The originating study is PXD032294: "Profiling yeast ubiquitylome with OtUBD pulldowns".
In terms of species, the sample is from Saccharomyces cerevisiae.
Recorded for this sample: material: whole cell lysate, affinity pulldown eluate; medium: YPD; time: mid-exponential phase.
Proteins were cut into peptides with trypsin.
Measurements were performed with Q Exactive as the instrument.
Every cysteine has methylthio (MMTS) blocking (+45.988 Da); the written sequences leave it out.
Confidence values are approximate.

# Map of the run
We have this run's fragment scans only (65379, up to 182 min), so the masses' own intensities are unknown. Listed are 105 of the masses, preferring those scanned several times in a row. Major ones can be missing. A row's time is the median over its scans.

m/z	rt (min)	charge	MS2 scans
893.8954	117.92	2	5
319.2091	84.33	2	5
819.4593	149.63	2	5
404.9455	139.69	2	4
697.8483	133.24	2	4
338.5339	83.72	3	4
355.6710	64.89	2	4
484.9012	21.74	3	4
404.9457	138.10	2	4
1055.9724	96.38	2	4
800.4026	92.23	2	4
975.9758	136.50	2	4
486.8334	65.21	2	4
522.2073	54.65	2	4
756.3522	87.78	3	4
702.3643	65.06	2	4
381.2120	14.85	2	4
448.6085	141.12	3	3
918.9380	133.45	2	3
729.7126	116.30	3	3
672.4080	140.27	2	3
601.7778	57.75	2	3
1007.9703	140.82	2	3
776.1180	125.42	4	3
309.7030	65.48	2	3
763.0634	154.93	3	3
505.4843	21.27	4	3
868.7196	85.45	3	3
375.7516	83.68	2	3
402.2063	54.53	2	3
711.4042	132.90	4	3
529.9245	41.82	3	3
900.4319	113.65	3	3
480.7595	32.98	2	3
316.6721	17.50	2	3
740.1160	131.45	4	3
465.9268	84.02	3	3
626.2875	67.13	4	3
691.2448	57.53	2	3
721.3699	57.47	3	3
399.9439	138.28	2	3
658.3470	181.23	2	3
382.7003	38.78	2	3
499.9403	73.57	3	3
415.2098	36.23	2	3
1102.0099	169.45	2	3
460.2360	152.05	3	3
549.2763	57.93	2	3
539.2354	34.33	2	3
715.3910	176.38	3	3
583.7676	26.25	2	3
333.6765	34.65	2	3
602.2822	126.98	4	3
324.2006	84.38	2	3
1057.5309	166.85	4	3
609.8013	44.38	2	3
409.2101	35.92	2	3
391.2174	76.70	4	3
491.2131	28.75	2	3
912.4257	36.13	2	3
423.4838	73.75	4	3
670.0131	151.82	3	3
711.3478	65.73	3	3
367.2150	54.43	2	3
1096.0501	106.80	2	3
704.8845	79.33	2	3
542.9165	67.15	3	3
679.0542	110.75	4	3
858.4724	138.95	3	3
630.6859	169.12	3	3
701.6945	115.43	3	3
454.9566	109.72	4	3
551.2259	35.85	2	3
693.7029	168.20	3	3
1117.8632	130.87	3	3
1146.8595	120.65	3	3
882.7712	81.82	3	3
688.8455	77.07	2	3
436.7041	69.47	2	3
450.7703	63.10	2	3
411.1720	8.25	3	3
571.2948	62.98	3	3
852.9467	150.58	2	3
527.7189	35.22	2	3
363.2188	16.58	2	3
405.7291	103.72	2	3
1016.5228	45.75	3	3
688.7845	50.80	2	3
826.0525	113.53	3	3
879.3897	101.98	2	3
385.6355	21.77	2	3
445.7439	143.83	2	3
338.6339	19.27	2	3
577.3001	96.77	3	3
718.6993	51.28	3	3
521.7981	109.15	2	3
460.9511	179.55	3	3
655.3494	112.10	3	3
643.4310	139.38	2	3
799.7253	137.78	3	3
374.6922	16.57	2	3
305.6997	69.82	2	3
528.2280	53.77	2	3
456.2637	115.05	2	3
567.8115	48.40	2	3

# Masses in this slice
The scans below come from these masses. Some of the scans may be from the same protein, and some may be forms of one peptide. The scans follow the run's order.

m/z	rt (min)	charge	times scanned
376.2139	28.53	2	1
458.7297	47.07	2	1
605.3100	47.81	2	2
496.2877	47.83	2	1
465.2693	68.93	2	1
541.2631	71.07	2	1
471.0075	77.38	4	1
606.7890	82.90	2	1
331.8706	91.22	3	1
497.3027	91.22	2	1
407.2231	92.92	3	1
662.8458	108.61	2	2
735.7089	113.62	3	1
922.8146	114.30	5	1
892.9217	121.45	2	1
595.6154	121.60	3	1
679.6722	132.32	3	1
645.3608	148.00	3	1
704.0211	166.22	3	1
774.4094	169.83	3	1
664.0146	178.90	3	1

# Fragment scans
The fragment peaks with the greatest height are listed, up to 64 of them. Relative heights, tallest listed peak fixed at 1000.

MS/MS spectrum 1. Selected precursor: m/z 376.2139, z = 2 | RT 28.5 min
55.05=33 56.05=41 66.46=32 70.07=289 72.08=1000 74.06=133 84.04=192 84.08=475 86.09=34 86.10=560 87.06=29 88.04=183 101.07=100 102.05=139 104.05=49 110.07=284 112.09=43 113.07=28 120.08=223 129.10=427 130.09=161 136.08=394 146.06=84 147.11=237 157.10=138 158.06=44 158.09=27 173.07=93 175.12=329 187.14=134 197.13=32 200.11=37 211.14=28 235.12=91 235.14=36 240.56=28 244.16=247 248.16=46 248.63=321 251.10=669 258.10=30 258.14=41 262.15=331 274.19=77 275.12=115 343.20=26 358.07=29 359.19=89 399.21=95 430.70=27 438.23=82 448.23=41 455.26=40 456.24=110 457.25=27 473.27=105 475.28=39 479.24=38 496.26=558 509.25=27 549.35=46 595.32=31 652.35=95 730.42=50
Fragment ions: 175.12 [y1] | 262.15 [y2] | 399.21 [y3] | 496.26 [y4] | 248.63 [y4 2+] | 595.32 [y5] | 652.35 [y6] | 157.10 [b2] | 158.09 [y1-NH3] | 479.24 [y4-NH3] | 129.10 [a2] | 197.13 [internal VP] | 235.12 [internal PH] | 70.07 [imm. P] | 72.08 [imm. V] | 110.07 [imm. H] | 112.09 [imm. R-NH3]
Best hit: VGVPHSR 0.99
Source protein: Nuclear cap-binding protein subunit 2 (CBC2, Q08920)

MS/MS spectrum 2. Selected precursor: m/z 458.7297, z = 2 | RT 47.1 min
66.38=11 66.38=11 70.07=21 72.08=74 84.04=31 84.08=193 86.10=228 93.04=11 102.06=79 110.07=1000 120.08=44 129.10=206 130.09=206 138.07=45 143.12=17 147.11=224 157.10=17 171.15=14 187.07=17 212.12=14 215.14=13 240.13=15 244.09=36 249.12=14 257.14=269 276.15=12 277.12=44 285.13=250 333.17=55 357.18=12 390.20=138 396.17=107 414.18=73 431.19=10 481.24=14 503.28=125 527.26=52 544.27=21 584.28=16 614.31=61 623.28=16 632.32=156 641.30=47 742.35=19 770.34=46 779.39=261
Fragment ions: 147.11 [y1] | 276.15 [y2] | 333.17 [y3] | 390.20 [y4] | 503.28 [y5] | 632.32 [y6] | 779.39 [y7] | 285.13 [b2] | 414.18 [b3] | 527.26 [b4] | 584.28 [b5] | 641.30 [b6] | 770.34 [b7] | 129.10 [y1-H2O] | 130.09 [y1-NH3] | 614.31 [y6-H2O] | 396.17 [b3-H2O] | 623.28 [b6-H2O] | 257.14 [a2] | 742.35 [a7] | 187.07 [internal GE] | 244.09 [internal GGE] | 249.12 [internal FE-CO] | 277.12 [internal FE] | 357.18 [internal ELGG] | 84.04 [imm. E-H2O] | 84.08 [imm. K-NH3] | 86.10 [imm. L/I] | 102.06 [imm. E] | 110.07 [imm. H] | 120.08 [imm. F]
Best hit: HFELGGEK 0.99
Source protein: Large ribosomal subunit protein eL42A (RPL42A, P0CX27)

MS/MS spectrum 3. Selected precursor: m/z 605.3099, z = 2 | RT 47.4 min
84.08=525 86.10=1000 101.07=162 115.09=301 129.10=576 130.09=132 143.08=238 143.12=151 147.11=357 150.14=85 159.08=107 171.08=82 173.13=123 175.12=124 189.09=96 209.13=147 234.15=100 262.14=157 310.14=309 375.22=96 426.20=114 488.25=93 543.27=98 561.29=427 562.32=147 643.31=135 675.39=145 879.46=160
Fragment ions: 147.11 [y1] | 234.15 [y2] | 562.32 [y5] | 675.39 [y6] | 879.46 [y8] | 143.08 [b2] | 129.10 [y1-H2O] | 130.09 [y1-NH3] | 561.29 [y11-NH3 2+] | 115.09 [a2] | 159.08 [internal AS] | 171.08 [internal ST-H2O] | 189.09 [internal ST] | 84.08 [imm. K-NH3] | 86.10 [imm. L/I] | 101.07 [imm. Q]
Best hit: AASTGM(+15.99)ISQISK 0.90
Source protein: Mitochondrial RNA-splicing protein MRS4 (MRS4, P23500)

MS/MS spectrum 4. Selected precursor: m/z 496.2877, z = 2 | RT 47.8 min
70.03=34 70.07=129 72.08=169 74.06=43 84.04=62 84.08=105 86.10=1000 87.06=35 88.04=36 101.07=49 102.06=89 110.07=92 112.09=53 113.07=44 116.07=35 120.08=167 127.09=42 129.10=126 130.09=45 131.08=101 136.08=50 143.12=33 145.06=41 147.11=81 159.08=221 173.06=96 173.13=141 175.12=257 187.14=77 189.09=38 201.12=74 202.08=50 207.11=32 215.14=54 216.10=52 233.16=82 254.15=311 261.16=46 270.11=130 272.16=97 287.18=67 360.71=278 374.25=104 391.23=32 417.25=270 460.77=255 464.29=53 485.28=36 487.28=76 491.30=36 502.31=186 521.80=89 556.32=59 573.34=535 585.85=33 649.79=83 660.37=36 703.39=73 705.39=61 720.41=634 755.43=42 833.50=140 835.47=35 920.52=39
Fragment ions: 175.12 [y1] | 374.25 [y3] | 502.31 [y4] | 573.34 [y5] | 287.18 [y5 2+] | 720.41 [y6] | 360.71 [y6 2+] | 833.50 [y7] | 417.25 [y7 2+] | 460.77 [y8 2+] | 159.08 [b2] | 272.16 [b3] | 485.28 [y4-NH3] | 556.32 [y5-NH3] | 703.39 [y6-NH3] | 254.15 [b3-H2O] | 131.08 [a2] | 487.28 [parent-H2O 2+] | 173.13 [internal SL-CO] | 201.12 [internal SL] | 233.16 [internal LF-CO] | 261.16 [internal LF] | 84.04 [imm. Q-NH3] | 86.10 [imm. L/I] | 101.07 [imm. Q] | 112.09 [imm. R-NH3] | 120.08 [imm. F]
Best hit: ASLFAQGK(+14.02)R 0.90
Source protein: Large ribosomal subunit protein eL42A (RPL42A, P0CX27)

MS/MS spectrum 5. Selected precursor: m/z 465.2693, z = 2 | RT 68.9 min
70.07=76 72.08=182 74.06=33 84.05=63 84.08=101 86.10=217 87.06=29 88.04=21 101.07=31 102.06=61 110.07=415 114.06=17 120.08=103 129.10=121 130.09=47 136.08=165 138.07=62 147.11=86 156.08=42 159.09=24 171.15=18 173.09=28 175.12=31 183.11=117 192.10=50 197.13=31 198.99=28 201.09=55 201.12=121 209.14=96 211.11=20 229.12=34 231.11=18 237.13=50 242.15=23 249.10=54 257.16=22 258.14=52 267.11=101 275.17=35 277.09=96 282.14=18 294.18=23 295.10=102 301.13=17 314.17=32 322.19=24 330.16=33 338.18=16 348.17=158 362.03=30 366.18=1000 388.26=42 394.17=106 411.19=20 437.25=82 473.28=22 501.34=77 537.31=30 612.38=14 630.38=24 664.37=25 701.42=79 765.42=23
Fragment ions: 147.11 [y1] | 275.17 [y2] | 388.26 [y3] | 501.34 [y4] | 630.38 [y5] | 701.42 [y6] | 229.12 [b2] | 129.10 [y1-H2O] | 130.09 [y1-NH3] | 257.16 [y2-H2O] | 258.14 [y2-NH3] | 612.38 [y5-H2O] | 211.11 [b2-H2O] | 282.14 [b3-H2O] | 411.19 [b4-H2O] | 765.42 [b7-H2O] | 102.06 [a1] | 201.12 [a2] | 314.17 [internal AEL] | 72.08 [imm. V] | 84.05 [imm. E-H2O] | 84.08 [imm. K-NH3] | 86.10 [imm. L/I] | 101.07 [imm. Q]
Best hit: EVAELLQK 0.99
Source protein: Large ribosomal subunit protein uL22m (MRPL22, P53881)

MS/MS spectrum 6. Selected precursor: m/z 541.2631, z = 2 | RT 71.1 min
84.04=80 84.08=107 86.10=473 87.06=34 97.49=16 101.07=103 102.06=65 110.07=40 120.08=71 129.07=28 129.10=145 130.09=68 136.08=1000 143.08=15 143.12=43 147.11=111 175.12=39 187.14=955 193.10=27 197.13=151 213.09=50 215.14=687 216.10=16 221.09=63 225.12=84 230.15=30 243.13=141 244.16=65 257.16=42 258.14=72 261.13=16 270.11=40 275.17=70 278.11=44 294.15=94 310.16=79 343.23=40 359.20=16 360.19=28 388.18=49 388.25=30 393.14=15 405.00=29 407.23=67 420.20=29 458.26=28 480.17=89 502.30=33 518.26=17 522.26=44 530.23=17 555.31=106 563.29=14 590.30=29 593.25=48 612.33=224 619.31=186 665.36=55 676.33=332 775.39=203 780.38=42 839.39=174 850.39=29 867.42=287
Fragment ions: 147.11 [y1] | 294.15 [y2] | 407.23 [y3] | 522.26 [y4] | 619.31 [y5] | 310.16 [y5 2+] | 676.33 [y6] | 839.39 [y7] | 420.20 [y7 2+] | 243.13 [b2] | 129.10 [y1-H2O] | 130.09 [y1-NH3] | 230.15 [y2-CH4SO] | 343.23 [y3-CH4SO] | 458.26 [y4-CH4SO] | 555.31 [y5-CH4SO] | 612.33 [y6-CH4SO] | 775.39 [y7-CH4SO] | 225.12 [b2-H2O] | 388.18 [b3-H2O] | 102.06 [a1] | 215.14 [a2] | 193.10 [internal YG-CO] | 213.09 [internal PD] | 221.09 [internal YG] | 261.13 [internal LM(+15.99)] | 270.11 [internal GPD] | 84.04 [imm. E-H2O] | 84.08 [imm. K-NH3] | 86.10 [imm. L/I] | 136.08 [imm. Y]
Best hit: ELYGPDLM(+15.99)K 0.99
Source protein: Replication factor C subunit 2 (RFC2, P40348)

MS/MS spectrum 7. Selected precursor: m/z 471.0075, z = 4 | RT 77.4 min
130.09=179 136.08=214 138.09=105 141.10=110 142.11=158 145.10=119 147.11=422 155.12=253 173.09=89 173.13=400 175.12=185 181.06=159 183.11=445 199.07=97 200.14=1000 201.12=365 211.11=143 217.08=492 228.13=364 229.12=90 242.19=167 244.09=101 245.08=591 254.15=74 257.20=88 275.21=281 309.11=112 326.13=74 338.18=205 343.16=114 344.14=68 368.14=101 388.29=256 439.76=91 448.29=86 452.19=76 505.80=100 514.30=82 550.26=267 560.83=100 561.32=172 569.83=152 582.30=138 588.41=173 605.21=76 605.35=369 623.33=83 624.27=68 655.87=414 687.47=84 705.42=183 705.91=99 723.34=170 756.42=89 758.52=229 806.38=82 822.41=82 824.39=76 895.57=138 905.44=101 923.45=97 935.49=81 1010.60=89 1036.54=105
Fragment ions: 147.11 [y1] | 275.21 [y2] | 388.29 [y3] | 588.41 [y5] | 687.47 [y6] | 758.52 [y7] | 895.57 [y8] | 448.29 [y8 2+] | 1010.60 [y9] | 505.80 [y9 2+] | 569.83 [y10 2+] | 605.35 [y11 2+] | 655.87 [y12 2+] | 228.13 [b2] | 343.16 [b3] | 130.09 [y1-NH3] | 257.20 [y2-H2O] | 560.83 [y10-H2O 2+] | 561.32 [y10-NH3 2+] | 211.11 [b2-NH3] | 326.13 [b3-NH3] | 200.14 [a2] | 145.10 [internal TA-CO] | 173.09 [internal TA] | 173.13 [internal VT-CO] | 183.11 [internal VT-H2O] | 201.12 [internal VT] | 217.08 [internal DE-CO] | 229.12 [internal LD] | 242.19 [internal LK] | 244.09 [internal QD] | 245.08 [internal DE] | 344.14 [internal DEV] | 452.19 [internal AQDH]
Best hit: NLDEVTAQDHAVTVLKK 0.99
Source protein: Replication factor C subunit 2 (RFC2, P40348)

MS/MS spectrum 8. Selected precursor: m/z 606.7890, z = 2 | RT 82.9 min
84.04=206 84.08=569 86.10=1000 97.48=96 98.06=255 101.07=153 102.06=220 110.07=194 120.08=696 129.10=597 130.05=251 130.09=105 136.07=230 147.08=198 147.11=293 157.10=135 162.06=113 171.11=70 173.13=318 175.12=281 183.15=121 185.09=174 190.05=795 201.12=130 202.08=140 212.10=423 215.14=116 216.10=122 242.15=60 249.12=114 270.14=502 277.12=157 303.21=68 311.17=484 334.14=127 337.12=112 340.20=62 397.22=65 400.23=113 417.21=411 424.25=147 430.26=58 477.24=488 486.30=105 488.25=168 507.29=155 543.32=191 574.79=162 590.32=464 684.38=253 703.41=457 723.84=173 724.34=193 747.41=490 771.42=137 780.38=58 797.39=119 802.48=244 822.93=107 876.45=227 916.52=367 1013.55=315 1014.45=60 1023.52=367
Fragment ions: 147.11 [y1] | 486.30 [y4] | 543.32 [y5] | 747.41 [y7] | 876.45 [y8] | 1023.52 [y9] | 190.05 [b1] | 337.12 [b2] | 129.10 [y1-H2O] | 130.09 [y1-NH3] | 162.06 [a1] | 574.79 [parent-CH4SO 2+] | 334.14 [internal FEG] | 340.20 [internal PNK] | 397.22 [internal GPNK] | 84.04 [imm. E-H2O] | 84.08 [imm. K-NH3] | 102.06 [imm. E] | 120.08 [imm. F]
Best hit: (+42.01)-M(+15.99)FEGFGPNKK 0.99
Source protein: Replication factor C subunit 2 (RFC2, P40348)
Probable second peptide in the scan: TVPNVIIGGTSR/2 at m/z 607.35, with 175.12 [y1] | 201.12 [b2] | 477.24 [y5] | 590.32 [y6] | 703.41 [y7] | 802.48 [y8] | 916.52 [y9]

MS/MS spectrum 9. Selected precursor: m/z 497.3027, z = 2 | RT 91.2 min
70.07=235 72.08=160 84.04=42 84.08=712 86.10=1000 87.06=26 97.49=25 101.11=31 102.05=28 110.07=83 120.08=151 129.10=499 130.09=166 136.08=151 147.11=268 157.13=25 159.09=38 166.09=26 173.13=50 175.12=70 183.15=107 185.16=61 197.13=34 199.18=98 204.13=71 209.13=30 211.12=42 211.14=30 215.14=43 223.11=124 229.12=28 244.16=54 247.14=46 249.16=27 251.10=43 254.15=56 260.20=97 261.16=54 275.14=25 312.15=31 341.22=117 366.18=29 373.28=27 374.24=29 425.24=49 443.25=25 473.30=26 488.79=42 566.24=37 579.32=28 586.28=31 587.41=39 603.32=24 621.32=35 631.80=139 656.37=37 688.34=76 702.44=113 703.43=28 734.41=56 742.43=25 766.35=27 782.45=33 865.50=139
Fragment ions: 147.11 [y1] | 260.20 [y2] | 373.28 [y3] | 587.41 [y5] | 702.44 [y6] | 865.50 [y7] | 621.32 [b5] | 734.41 [b6] | 129.10 [y1-H2O] | 130.09 [y1-NH3] | 275.14 [b2-NH3] | 603.32 [b5-H2O] | 101.11 [a1] | 488.79 [parent-NH3 2+] | 443.25 [internal DLTL] | 84.08 [imm. K-NH3] | 86.10 [imm. L/I] | 136.08 [imm. Y]
Best hit: KYDLTLLK 0.99
Source protein: Mitotic spindle checkpoint component MAD2 (MAD2, P40958)

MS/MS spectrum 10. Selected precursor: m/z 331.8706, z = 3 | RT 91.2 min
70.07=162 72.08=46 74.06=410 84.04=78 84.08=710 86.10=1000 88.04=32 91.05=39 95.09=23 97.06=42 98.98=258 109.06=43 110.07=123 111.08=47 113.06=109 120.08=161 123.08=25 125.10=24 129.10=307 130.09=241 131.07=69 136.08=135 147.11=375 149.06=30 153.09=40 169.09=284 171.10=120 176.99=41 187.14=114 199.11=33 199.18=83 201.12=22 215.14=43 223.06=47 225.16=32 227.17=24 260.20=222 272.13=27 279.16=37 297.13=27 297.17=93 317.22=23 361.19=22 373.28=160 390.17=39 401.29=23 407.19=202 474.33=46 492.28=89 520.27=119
The same neutral mass as scan 9, at another charge and at about the same time. The peaks in common include that scan's y1, y2 and y3.
Fragment ions: 147.11 [y1] | 74.06 [y1 2+] | 260.20 [y2] | 373.28 [y3] | 187.14 [y3 2+] | 474.33 [y4] | 407.19 [b3] | 520.27 [b4] | 129.10 [y1-H2O] | 130.09 [y1-NH3] | 390.17 [b3-NH3] | 492.28 [a4] | 199.18 [internal LL-CO] | 215.14 [internal LT] | 227.17 [internal LL] | 84.08 [imm. K-NH3] | 86.10 [imm. L/I] | 88.04 [imm. D] | 136.08 [imm. Y]
Best hit: KYDLTLLK 0.99
Source protein: Mitotic spindle checkpoint component MAD2 (MAD2, P40958)

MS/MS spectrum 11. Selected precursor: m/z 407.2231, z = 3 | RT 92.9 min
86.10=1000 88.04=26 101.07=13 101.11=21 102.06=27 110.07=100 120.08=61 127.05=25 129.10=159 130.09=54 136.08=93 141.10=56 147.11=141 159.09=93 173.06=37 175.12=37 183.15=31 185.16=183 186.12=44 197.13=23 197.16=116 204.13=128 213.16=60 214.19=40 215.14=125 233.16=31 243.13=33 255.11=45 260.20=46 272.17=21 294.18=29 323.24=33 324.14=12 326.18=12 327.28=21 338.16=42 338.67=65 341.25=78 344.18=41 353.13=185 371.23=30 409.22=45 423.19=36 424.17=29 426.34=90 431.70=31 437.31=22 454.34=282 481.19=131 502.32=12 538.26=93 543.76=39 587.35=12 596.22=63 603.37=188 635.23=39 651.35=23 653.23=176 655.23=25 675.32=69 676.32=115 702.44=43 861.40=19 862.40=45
Fragment ions: 147.11 [y1] | 204.13 [y2] | 353.13 [y3] | 424.17 [y4] | 481.19 [y5] | 596.22 [y6] | 653.23 [y7] | 341.25 [b3] | 454.34 [b4] | 129.10 [y1-H2O] | 130.09 [y1-NH3] | 186.12 [y2-H2O] | 635.23 [y7-H2O] | 861.40 [y9-H2O] | 323.24 [b3-H2O] | 437.31 [b4-NH3] | 101.11 [a1] | 214.19 [a2] | 426.34 [a4] | 173.06 [internal GD] | 185.16 [internal IV-CO] | 213.16 [internal IV] | 86.10 [imm. L/I] | 88.04 [imm. D]
Best hit: KIVILGDGACGK 0.90; else KLVIIGDGACGK 0.05
I/L variants: identical fragment masses.
Source protein: GTP-binding protein RHO3 (RHO3, Q00245) (or a close relative)

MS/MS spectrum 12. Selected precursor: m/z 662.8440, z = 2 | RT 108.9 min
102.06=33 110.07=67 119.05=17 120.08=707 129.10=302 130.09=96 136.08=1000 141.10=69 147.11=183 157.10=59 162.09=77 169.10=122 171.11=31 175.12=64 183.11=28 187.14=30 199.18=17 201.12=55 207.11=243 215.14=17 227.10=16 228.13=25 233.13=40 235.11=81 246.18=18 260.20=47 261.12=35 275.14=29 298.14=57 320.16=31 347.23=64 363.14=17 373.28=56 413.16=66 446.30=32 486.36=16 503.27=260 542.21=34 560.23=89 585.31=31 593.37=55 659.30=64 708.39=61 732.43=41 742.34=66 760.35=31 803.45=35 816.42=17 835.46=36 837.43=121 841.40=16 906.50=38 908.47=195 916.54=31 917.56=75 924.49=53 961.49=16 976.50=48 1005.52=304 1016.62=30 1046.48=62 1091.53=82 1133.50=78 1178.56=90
Fragment ions: 147.11 [y1] | 246.18 [y2] | 347.23 [y3] | 446.30 [y4] | 593.37 [y5] | 708.39 [y6] | 837.43 [y7] | 908.47 [y8] | 1005.52 [y9] | 503.27 [y9 2+] | 157.10 [b2] | 320.16 [b3] | 1178.56 [b11] | 130.09 [y1-NH3] | 129.10 [a2] | 141.10 [internal PA-CO] | 169.10 [internal PA] | 183.11 [internal VT-H2O] | 201.12 [internal VT] | 233.13 [internal YP-CO] | 261.12 [internal YP] | 298.14 [internal PAE] | 413.16 [internal PAED] | 560.23 [internal PAEDF] | 659.30 [internal PAEDFV] | 102.06 [imm. E] | 120.08 [imm. F] | 136.08 [imm. Y]
Best hit: GVYPAEDFVTVK 0.99
Source protein: Mitotic spindle checkpoint component MAD2 (MAD2, P40958)

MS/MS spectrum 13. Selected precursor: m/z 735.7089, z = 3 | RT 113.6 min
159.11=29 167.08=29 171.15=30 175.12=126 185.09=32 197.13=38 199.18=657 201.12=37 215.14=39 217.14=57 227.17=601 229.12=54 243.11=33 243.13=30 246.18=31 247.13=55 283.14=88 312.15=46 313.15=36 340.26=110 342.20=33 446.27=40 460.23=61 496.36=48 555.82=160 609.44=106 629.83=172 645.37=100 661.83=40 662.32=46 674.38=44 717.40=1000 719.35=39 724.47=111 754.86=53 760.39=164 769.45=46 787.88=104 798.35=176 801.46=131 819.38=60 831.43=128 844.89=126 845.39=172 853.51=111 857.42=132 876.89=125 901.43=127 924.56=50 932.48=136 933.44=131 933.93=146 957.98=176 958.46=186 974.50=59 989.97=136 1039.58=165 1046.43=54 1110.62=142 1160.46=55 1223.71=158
Fragment ions: 175.12 [y1] | 801.46 [y7] | 661.83 [y12 2+] | 719.35 [y13 2+] | 754.86 [y14 2+] | 819.38 [y15 2+] | 876.89 [y16 2+] | 933.44 [y17 2+] | 989.97 [y18 2+] | 227.17 [b2] | 340.26 [b3] | 629.83 [y12-CH4SO 2+] | 844.89 [y16-CH4SO 2+] | 901.43 [y17-CH4SO 2+] | 957.98 [y18-CH4SO 2+] | 199.18 [a2] | 342.20 [internal ILD] | 662.32 [y12 2+ 13C] | 845.39 [y16-CH4SO 2+ 13C]
Best hit: IIILDEADSM(+15.99)TADAQSALRR 0.90
Source protein: Replication factor C subunit 2 (RFC2, P40348)

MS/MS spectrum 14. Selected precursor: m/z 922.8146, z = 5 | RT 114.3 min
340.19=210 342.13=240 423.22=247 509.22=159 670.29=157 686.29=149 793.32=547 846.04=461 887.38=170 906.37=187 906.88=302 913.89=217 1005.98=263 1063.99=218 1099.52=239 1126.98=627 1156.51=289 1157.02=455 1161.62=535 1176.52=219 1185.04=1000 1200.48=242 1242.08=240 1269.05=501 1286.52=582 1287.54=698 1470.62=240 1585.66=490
Fragment ions: 1005.98 [y17 2+] | 1156.51 [y20 2+] | 1185.04 [y21 2+] | 1200.48 [b10] | 686.29 [b12 2+] | 1470.62 [b13] | 1585.66 [b14] | 793.32 [b14 2+] | 906.37 [b16 2+] | 1176.52 [y21-NH3 2+] | 340.19 [internal PEL] | 342.13 [internal DPE] | 906.88 [b16 2+ 13C] | 1157.02 [y20 2+ 13C]
Best hit: NNNDDDDRQIGNVDPELTTLGDADDNDTNNDVIDRDQLVHK with an M+2 precursor 0.30

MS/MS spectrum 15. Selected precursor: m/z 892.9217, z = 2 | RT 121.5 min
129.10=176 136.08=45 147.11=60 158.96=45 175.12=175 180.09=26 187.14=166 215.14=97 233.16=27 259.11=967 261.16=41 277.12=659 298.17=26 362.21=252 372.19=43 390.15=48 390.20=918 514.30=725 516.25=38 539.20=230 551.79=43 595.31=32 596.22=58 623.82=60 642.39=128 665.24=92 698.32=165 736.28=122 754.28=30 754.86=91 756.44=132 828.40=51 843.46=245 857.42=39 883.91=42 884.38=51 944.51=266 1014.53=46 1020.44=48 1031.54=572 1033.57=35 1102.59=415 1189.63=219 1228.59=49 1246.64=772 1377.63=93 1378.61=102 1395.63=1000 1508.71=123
Fragment ions: 175.12 [y1] | 514.30 [y4] | 642.39 [y5] | 756.44 [y6] | 843.46 [y7] | 944.51 [y8] | 1031.54 [y9] | 1102.59 [y10] | 551.79 [y10 2+] | 1189.63 [y11] | 595.31 [y11 2+] | 1246.64 [y12] | 623.82 [y12 2+] | 1395.63 [y13] | 698.32 [y13 2+] | 1508.71 [y14] | 754.86 [y14 2+] | 828.40 [y15 2+] | 277.12 [b2] | 390.20 [b3] | 539.20 [b4] | 596.22 [b5] | 1014.53 [y9-NH3] | 1377.63 [y13-H2O] | 1378.61 [y13-NH3] | 259.11 [b2-H2O] | 372.19 [b3-H2O] | 665.24 [b6-H2O] | 736.28 [b7-H2O] | 362.21 [a3] | 883.91 [parent-H2O 2+] | 233.16 [internal FL-CO] | 261.16 [internal FL]
Best hit: (+42.01)-SFLCGSASTSNKPIER 0.99
Source protein: GTP-binding protein RHO3 (RHO3, Q00245)

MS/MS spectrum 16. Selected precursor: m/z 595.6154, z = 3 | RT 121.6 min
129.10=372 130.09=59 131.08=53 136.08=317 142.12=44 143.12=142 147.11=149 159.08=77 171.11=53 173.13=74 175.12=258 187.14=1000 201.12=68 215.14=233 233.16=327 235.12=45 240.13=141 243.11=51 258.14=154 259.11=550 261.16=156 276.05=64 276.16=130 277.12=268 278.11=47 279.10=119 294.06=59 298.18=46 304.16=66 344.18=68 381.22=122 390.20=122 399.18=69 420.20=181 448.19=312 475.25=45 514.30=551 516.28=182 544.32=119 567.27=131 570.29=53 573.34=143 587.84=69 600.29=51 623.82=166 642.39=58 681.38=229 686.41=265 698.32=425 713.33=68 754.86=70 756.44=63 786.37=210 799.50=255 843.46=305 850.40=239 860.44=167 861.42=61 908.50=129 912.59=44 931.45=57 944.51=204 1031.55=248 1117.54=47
Same neutral mass as scan 15, at another charge and at about the same time. Recurring here: scan 15's y5, y6, y7, y8, y9, y12 2+, y13 2+ and y14 2+.
Fragment ions: 175.12 [y1] | 304.16 [y2] | 514.30 [y4] | 642.39 [y5] | 756.44 [y6] | 843.46 [y7] | 944.51 [y8] | 1031.55 [y9] | 516.28 [y9 2+] | 623.82 [y12 2+] | 698.32 [y13 2+] | 754.86 [y14 2+] | 277.12 [b2] | 390.20 [b3] | 259.11 [b2-H2O] | 276.05 [internal CGS-H2O] | 294.06 [internal CGS]
Best hit: (+42.01)-SFLCGSASTSNKPIER 0.99
Source protein: GTP-binding protein RHO3 (RHO3, Q00245)

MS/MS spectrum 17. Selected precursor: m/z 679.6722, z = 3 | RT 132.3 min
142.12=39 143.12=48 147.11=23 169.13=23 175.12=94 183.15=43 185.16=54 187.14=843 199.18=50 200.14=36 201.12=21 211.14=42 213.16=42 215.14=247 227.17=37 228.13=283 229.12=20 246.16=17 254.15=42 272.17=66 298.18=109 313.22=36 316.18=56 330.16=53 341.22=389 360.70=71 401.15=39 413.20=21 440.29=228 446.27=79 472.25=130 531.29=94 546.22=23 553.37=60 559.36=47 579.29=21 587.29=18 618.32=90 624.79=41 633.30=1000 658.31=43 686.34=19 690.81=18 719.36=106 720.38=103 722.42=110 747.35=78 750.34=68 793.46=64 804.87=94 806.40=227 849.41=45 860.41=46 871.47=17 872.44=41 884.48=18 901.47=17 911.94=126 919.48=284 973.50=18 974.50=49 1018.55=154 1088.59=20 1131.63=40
Fragment ions: 175.12 [y1] | 720.38 [y6] | 360.70 [y6 2+] | 633.30 [y11 2+] | 690.81 [y12 2+] | 747.35 [y13 2+] | 804.87 [y14 2+] | 911.94 [y16 2+] | 215.14 [b2] | 316.18 [b3] | 624.79 [y11-NH3 2+] | 298.18 [b3-H2O] | 187.14 [a2] | 201.12 [internal ID-CO] | 229.12 [internal ID] | 330.16 [internal TID] | 546.22 [internal PGFED]
Best hit: TITIDLDPGFEDGRQFGR 0.90
Source protein: Nuclear cap-binding protein subunit 2 (CBC2, Q08920)

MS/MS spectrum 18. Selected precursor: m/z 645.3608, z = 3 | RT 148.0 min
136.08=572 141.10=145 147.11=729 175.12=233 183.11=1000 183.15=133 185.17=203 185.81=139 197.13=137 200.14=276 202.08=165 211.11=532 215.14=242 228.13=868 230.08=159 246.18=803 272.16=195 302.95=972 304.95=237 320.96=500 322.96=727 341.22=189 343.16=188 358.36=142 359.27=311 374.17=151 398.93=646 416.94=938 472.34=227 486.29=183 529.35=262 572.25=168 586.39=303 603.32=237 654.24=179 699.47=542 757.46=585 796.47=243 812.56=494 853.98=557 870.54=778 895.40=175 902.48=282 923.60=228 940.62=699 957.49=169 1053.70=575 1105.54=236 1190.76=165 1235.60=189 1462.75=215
Fragment ions: 147.11 [y1] | 246.18 [y2] | 359.27 [y3] | 472.34 [y4] | 586.39 [y5] | 699.47 [y6] | 812.56 [y7] | 940.62 [y8] | 1053.70 [y9] | 1190.76 [y10] | 796.47 [y14 2+] | 853.98 [y15 2+] | 228.13 [b2] | 343.16 [b3] | 1235.60 [b11] | 923.60 [y8-NH3] | 902.48 [y16-NH3 2+] | 211.11 [b2-NH3] | 200.14 [a2] | 202.08 [internal NN(+0.98)-CO] | 230.08 [internal NN(+0.98)] | 341.22 [internal LLN]
Best hit: LNN(+0.98)GTNEHIQLLNLLVK 0.98
Source protein: Replication factor C subunit 2 (RFC2, P40348)

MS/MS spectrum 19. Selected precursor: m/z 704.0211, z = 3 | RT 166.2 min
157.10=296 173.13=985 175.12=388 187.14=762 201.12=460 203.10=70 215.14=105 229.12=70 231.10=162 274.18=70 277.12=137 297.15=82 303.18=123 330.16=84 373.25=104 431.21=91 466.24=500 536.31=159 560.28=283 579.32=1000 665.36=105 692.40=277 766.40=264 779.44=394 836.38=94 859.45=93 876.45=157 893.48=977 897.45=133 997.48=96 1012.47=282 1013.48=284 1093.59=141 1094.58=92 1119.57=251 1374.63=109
Fragment ions: 175.12 [y1] | 303.18 [y2] | 466.24 [y3] | 579.32 [y4] | 692.40 [y5] | 779.44 [y6] | 893.48 [y7] | 1093.59 [y9] | 201.12 [b2] | 431.21 [b4] | 876.45 [y7-NH3] | 836.38 [b7-H2O] | 173.13 [a2] | 203.10 [internal TE-CO] | 231.10 [internal TE] | 277.12 [internal EF]
Best hit: TVTEFFEYSINSILYQR 0.99
Source protein: Mitotic spindle checkpoint component MAD2 (MAD2, P40958)
Probable second peptide in the scan: TLDLYKDFVDMTEYVVR/3 at m/z 703.02, with 215.14 [b2] | 274.18 [y2] | 330.16 [b3] | 373.25 [y3] | 536.31 [y4] | 665.36 [y5] | 766.40 [y6] | 897.45 [y7] | 1012.47 [y8]

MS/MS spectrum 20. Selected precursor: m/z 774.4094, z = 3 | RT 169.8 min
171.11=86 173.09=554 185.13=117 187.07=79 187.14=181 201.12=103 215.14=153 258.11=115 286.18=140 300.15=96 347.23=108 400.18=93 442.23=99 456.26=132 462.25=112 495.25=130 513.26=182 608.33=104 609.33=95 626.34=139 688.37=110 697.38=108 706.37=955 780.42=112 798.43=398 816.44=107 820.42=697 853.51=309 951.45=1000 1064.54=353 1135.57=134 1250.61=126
Fragment ions: 347.23 [y3] | 462.25 [y4] | 609.33 [y5] | 706.37 [y6] | 820.42 [y7] | 951.45 [y8] | 1064.54 [y9] | 1135.57 [y10] | 1250.61 [y11] | 173.09 [b2] | 286.18 [b3] | 816.44 [b9] | 688.37 [y6-H2O] | 513.26 [b6-H2O] | 626.34 [b7-H2O] | 697.38 [b8-H2O] | 798.43 [b9-H2O] | 185.13 [internal AL] | 187.07 [internal AD] | 187.14 [internal TI-CO] | 201.12 [internal LS] | 215.14 [internal TI] | 258.11 [internal AAD] | 300.15 [internal DAL]
Best hit: TALSGTIATIAADALMNPFDTVK 0.99
Source protein: Mitochondrial RNA-splicing protein MRS4 (MRS4, P23500)

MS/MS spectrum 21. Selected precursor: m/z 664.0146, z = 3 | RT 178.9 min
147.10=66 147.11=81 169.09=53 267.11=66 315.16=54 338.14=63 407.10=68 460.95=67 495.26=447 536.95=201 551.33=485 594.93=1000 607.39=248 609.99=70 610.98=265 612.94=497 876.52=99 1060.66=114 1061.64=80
Fragment ions: nothing assigned
Best hit: unassigned

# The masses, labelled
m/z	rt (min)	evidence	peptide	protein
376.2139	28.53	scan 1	VGVPHSR	CBC2
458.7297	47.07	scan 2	HFELGGEK	RPL42A
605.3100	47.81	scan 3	AASTGM(+15.99)ISQISK	MRS4
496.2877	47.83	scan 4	ASLFAQGK(+14.02)R	RPL42A
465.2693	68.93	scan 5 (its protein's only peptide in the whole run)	EVAELLQK	MRPL22 (rests on one peptide)
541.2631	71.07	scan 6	ELYGPDLM(+15.99)K	RFC2
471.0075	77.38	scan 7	NLDEVTAQDHAVTVLKK	RFC2
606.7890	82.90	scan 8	(+42.01)-M(+15.99)FEGFGPNKK	RFC2
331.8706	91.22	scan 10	KYDLTLLK	MAD2
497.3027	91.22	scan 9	KYDLTLLK	MAD2
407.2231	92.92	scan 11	KIVILGDGACGK	RHO3 (or a close relative)
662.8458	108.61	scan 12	GVYPAEDFVTVK	MAD2
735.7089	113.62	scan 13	IIILDEADSM(+15.99)TADAQSALRR	RFC2
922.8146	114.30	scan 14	NNNDDDDRQIGNVDPELTTLGDADDNDTNNDVIDRDQLVHK with an M+2 precursor (only a guess)	-
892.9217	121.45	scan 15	(+42.01)-SFLCGSASTSNKPIER	RHO3
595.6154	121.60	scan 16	(+42.01)-SFLCGSASTSNKPIER	RHO3
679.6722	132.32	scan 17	TITIDLDPGFEDGRQFGR	CBC2
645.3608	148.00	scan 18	LNN(+0.98)GTNEHIQLLNLLVK	RFC2
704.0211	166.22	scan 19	TVTEFFEYSINSILYQR	MAD2
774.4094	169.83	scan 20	TALSGTIATIAADALMNPFDTVK	MRS4
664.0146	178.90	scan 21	not assigned	-

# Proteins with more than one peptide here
- Scans 1 and 17: 2 peptides of Nuclear cap-binding protein subunit 2 (CBC2, Q08920). These scans cover residues 116-133 and 163-169 of its 208 residues.
- Scans 2 and 4: 2 peptides of Large ribosomal subunit protein eL42A (RPL42A, P0CX27). These scans cover residues 33-41 and 90-97 of its 106 residues.
- Scans 3 and 20: 2 peptides of Mitochondrial RNA-splicing protein MRS4 (MRS4, P23500). These scans cover residues 59-70 and 123-145 of its 304 residues.
- Scans 6, 7, 8, 13 and 18: 5 peptides of Replication factor C subunit 2 (RFC2, P40348). These scans cover residues 1-10, 35-51, 81-89, 136-155 and 333-349 of its 353 residues.
- Scans 9, 10, 12 and 19: 3 peptides of Mitotic spindle checkpoint component MAD2 (MAD2, P40958). These scans cover residues 13-49 of its 196 residues.
- Scans 11, 15 and 16: 2 peptides of GTP-binding protein RHO3 (RHO3, Q00245). These scans cover residues 2-29 of its 231 residues. 1 of the peptides could also come from a close relative.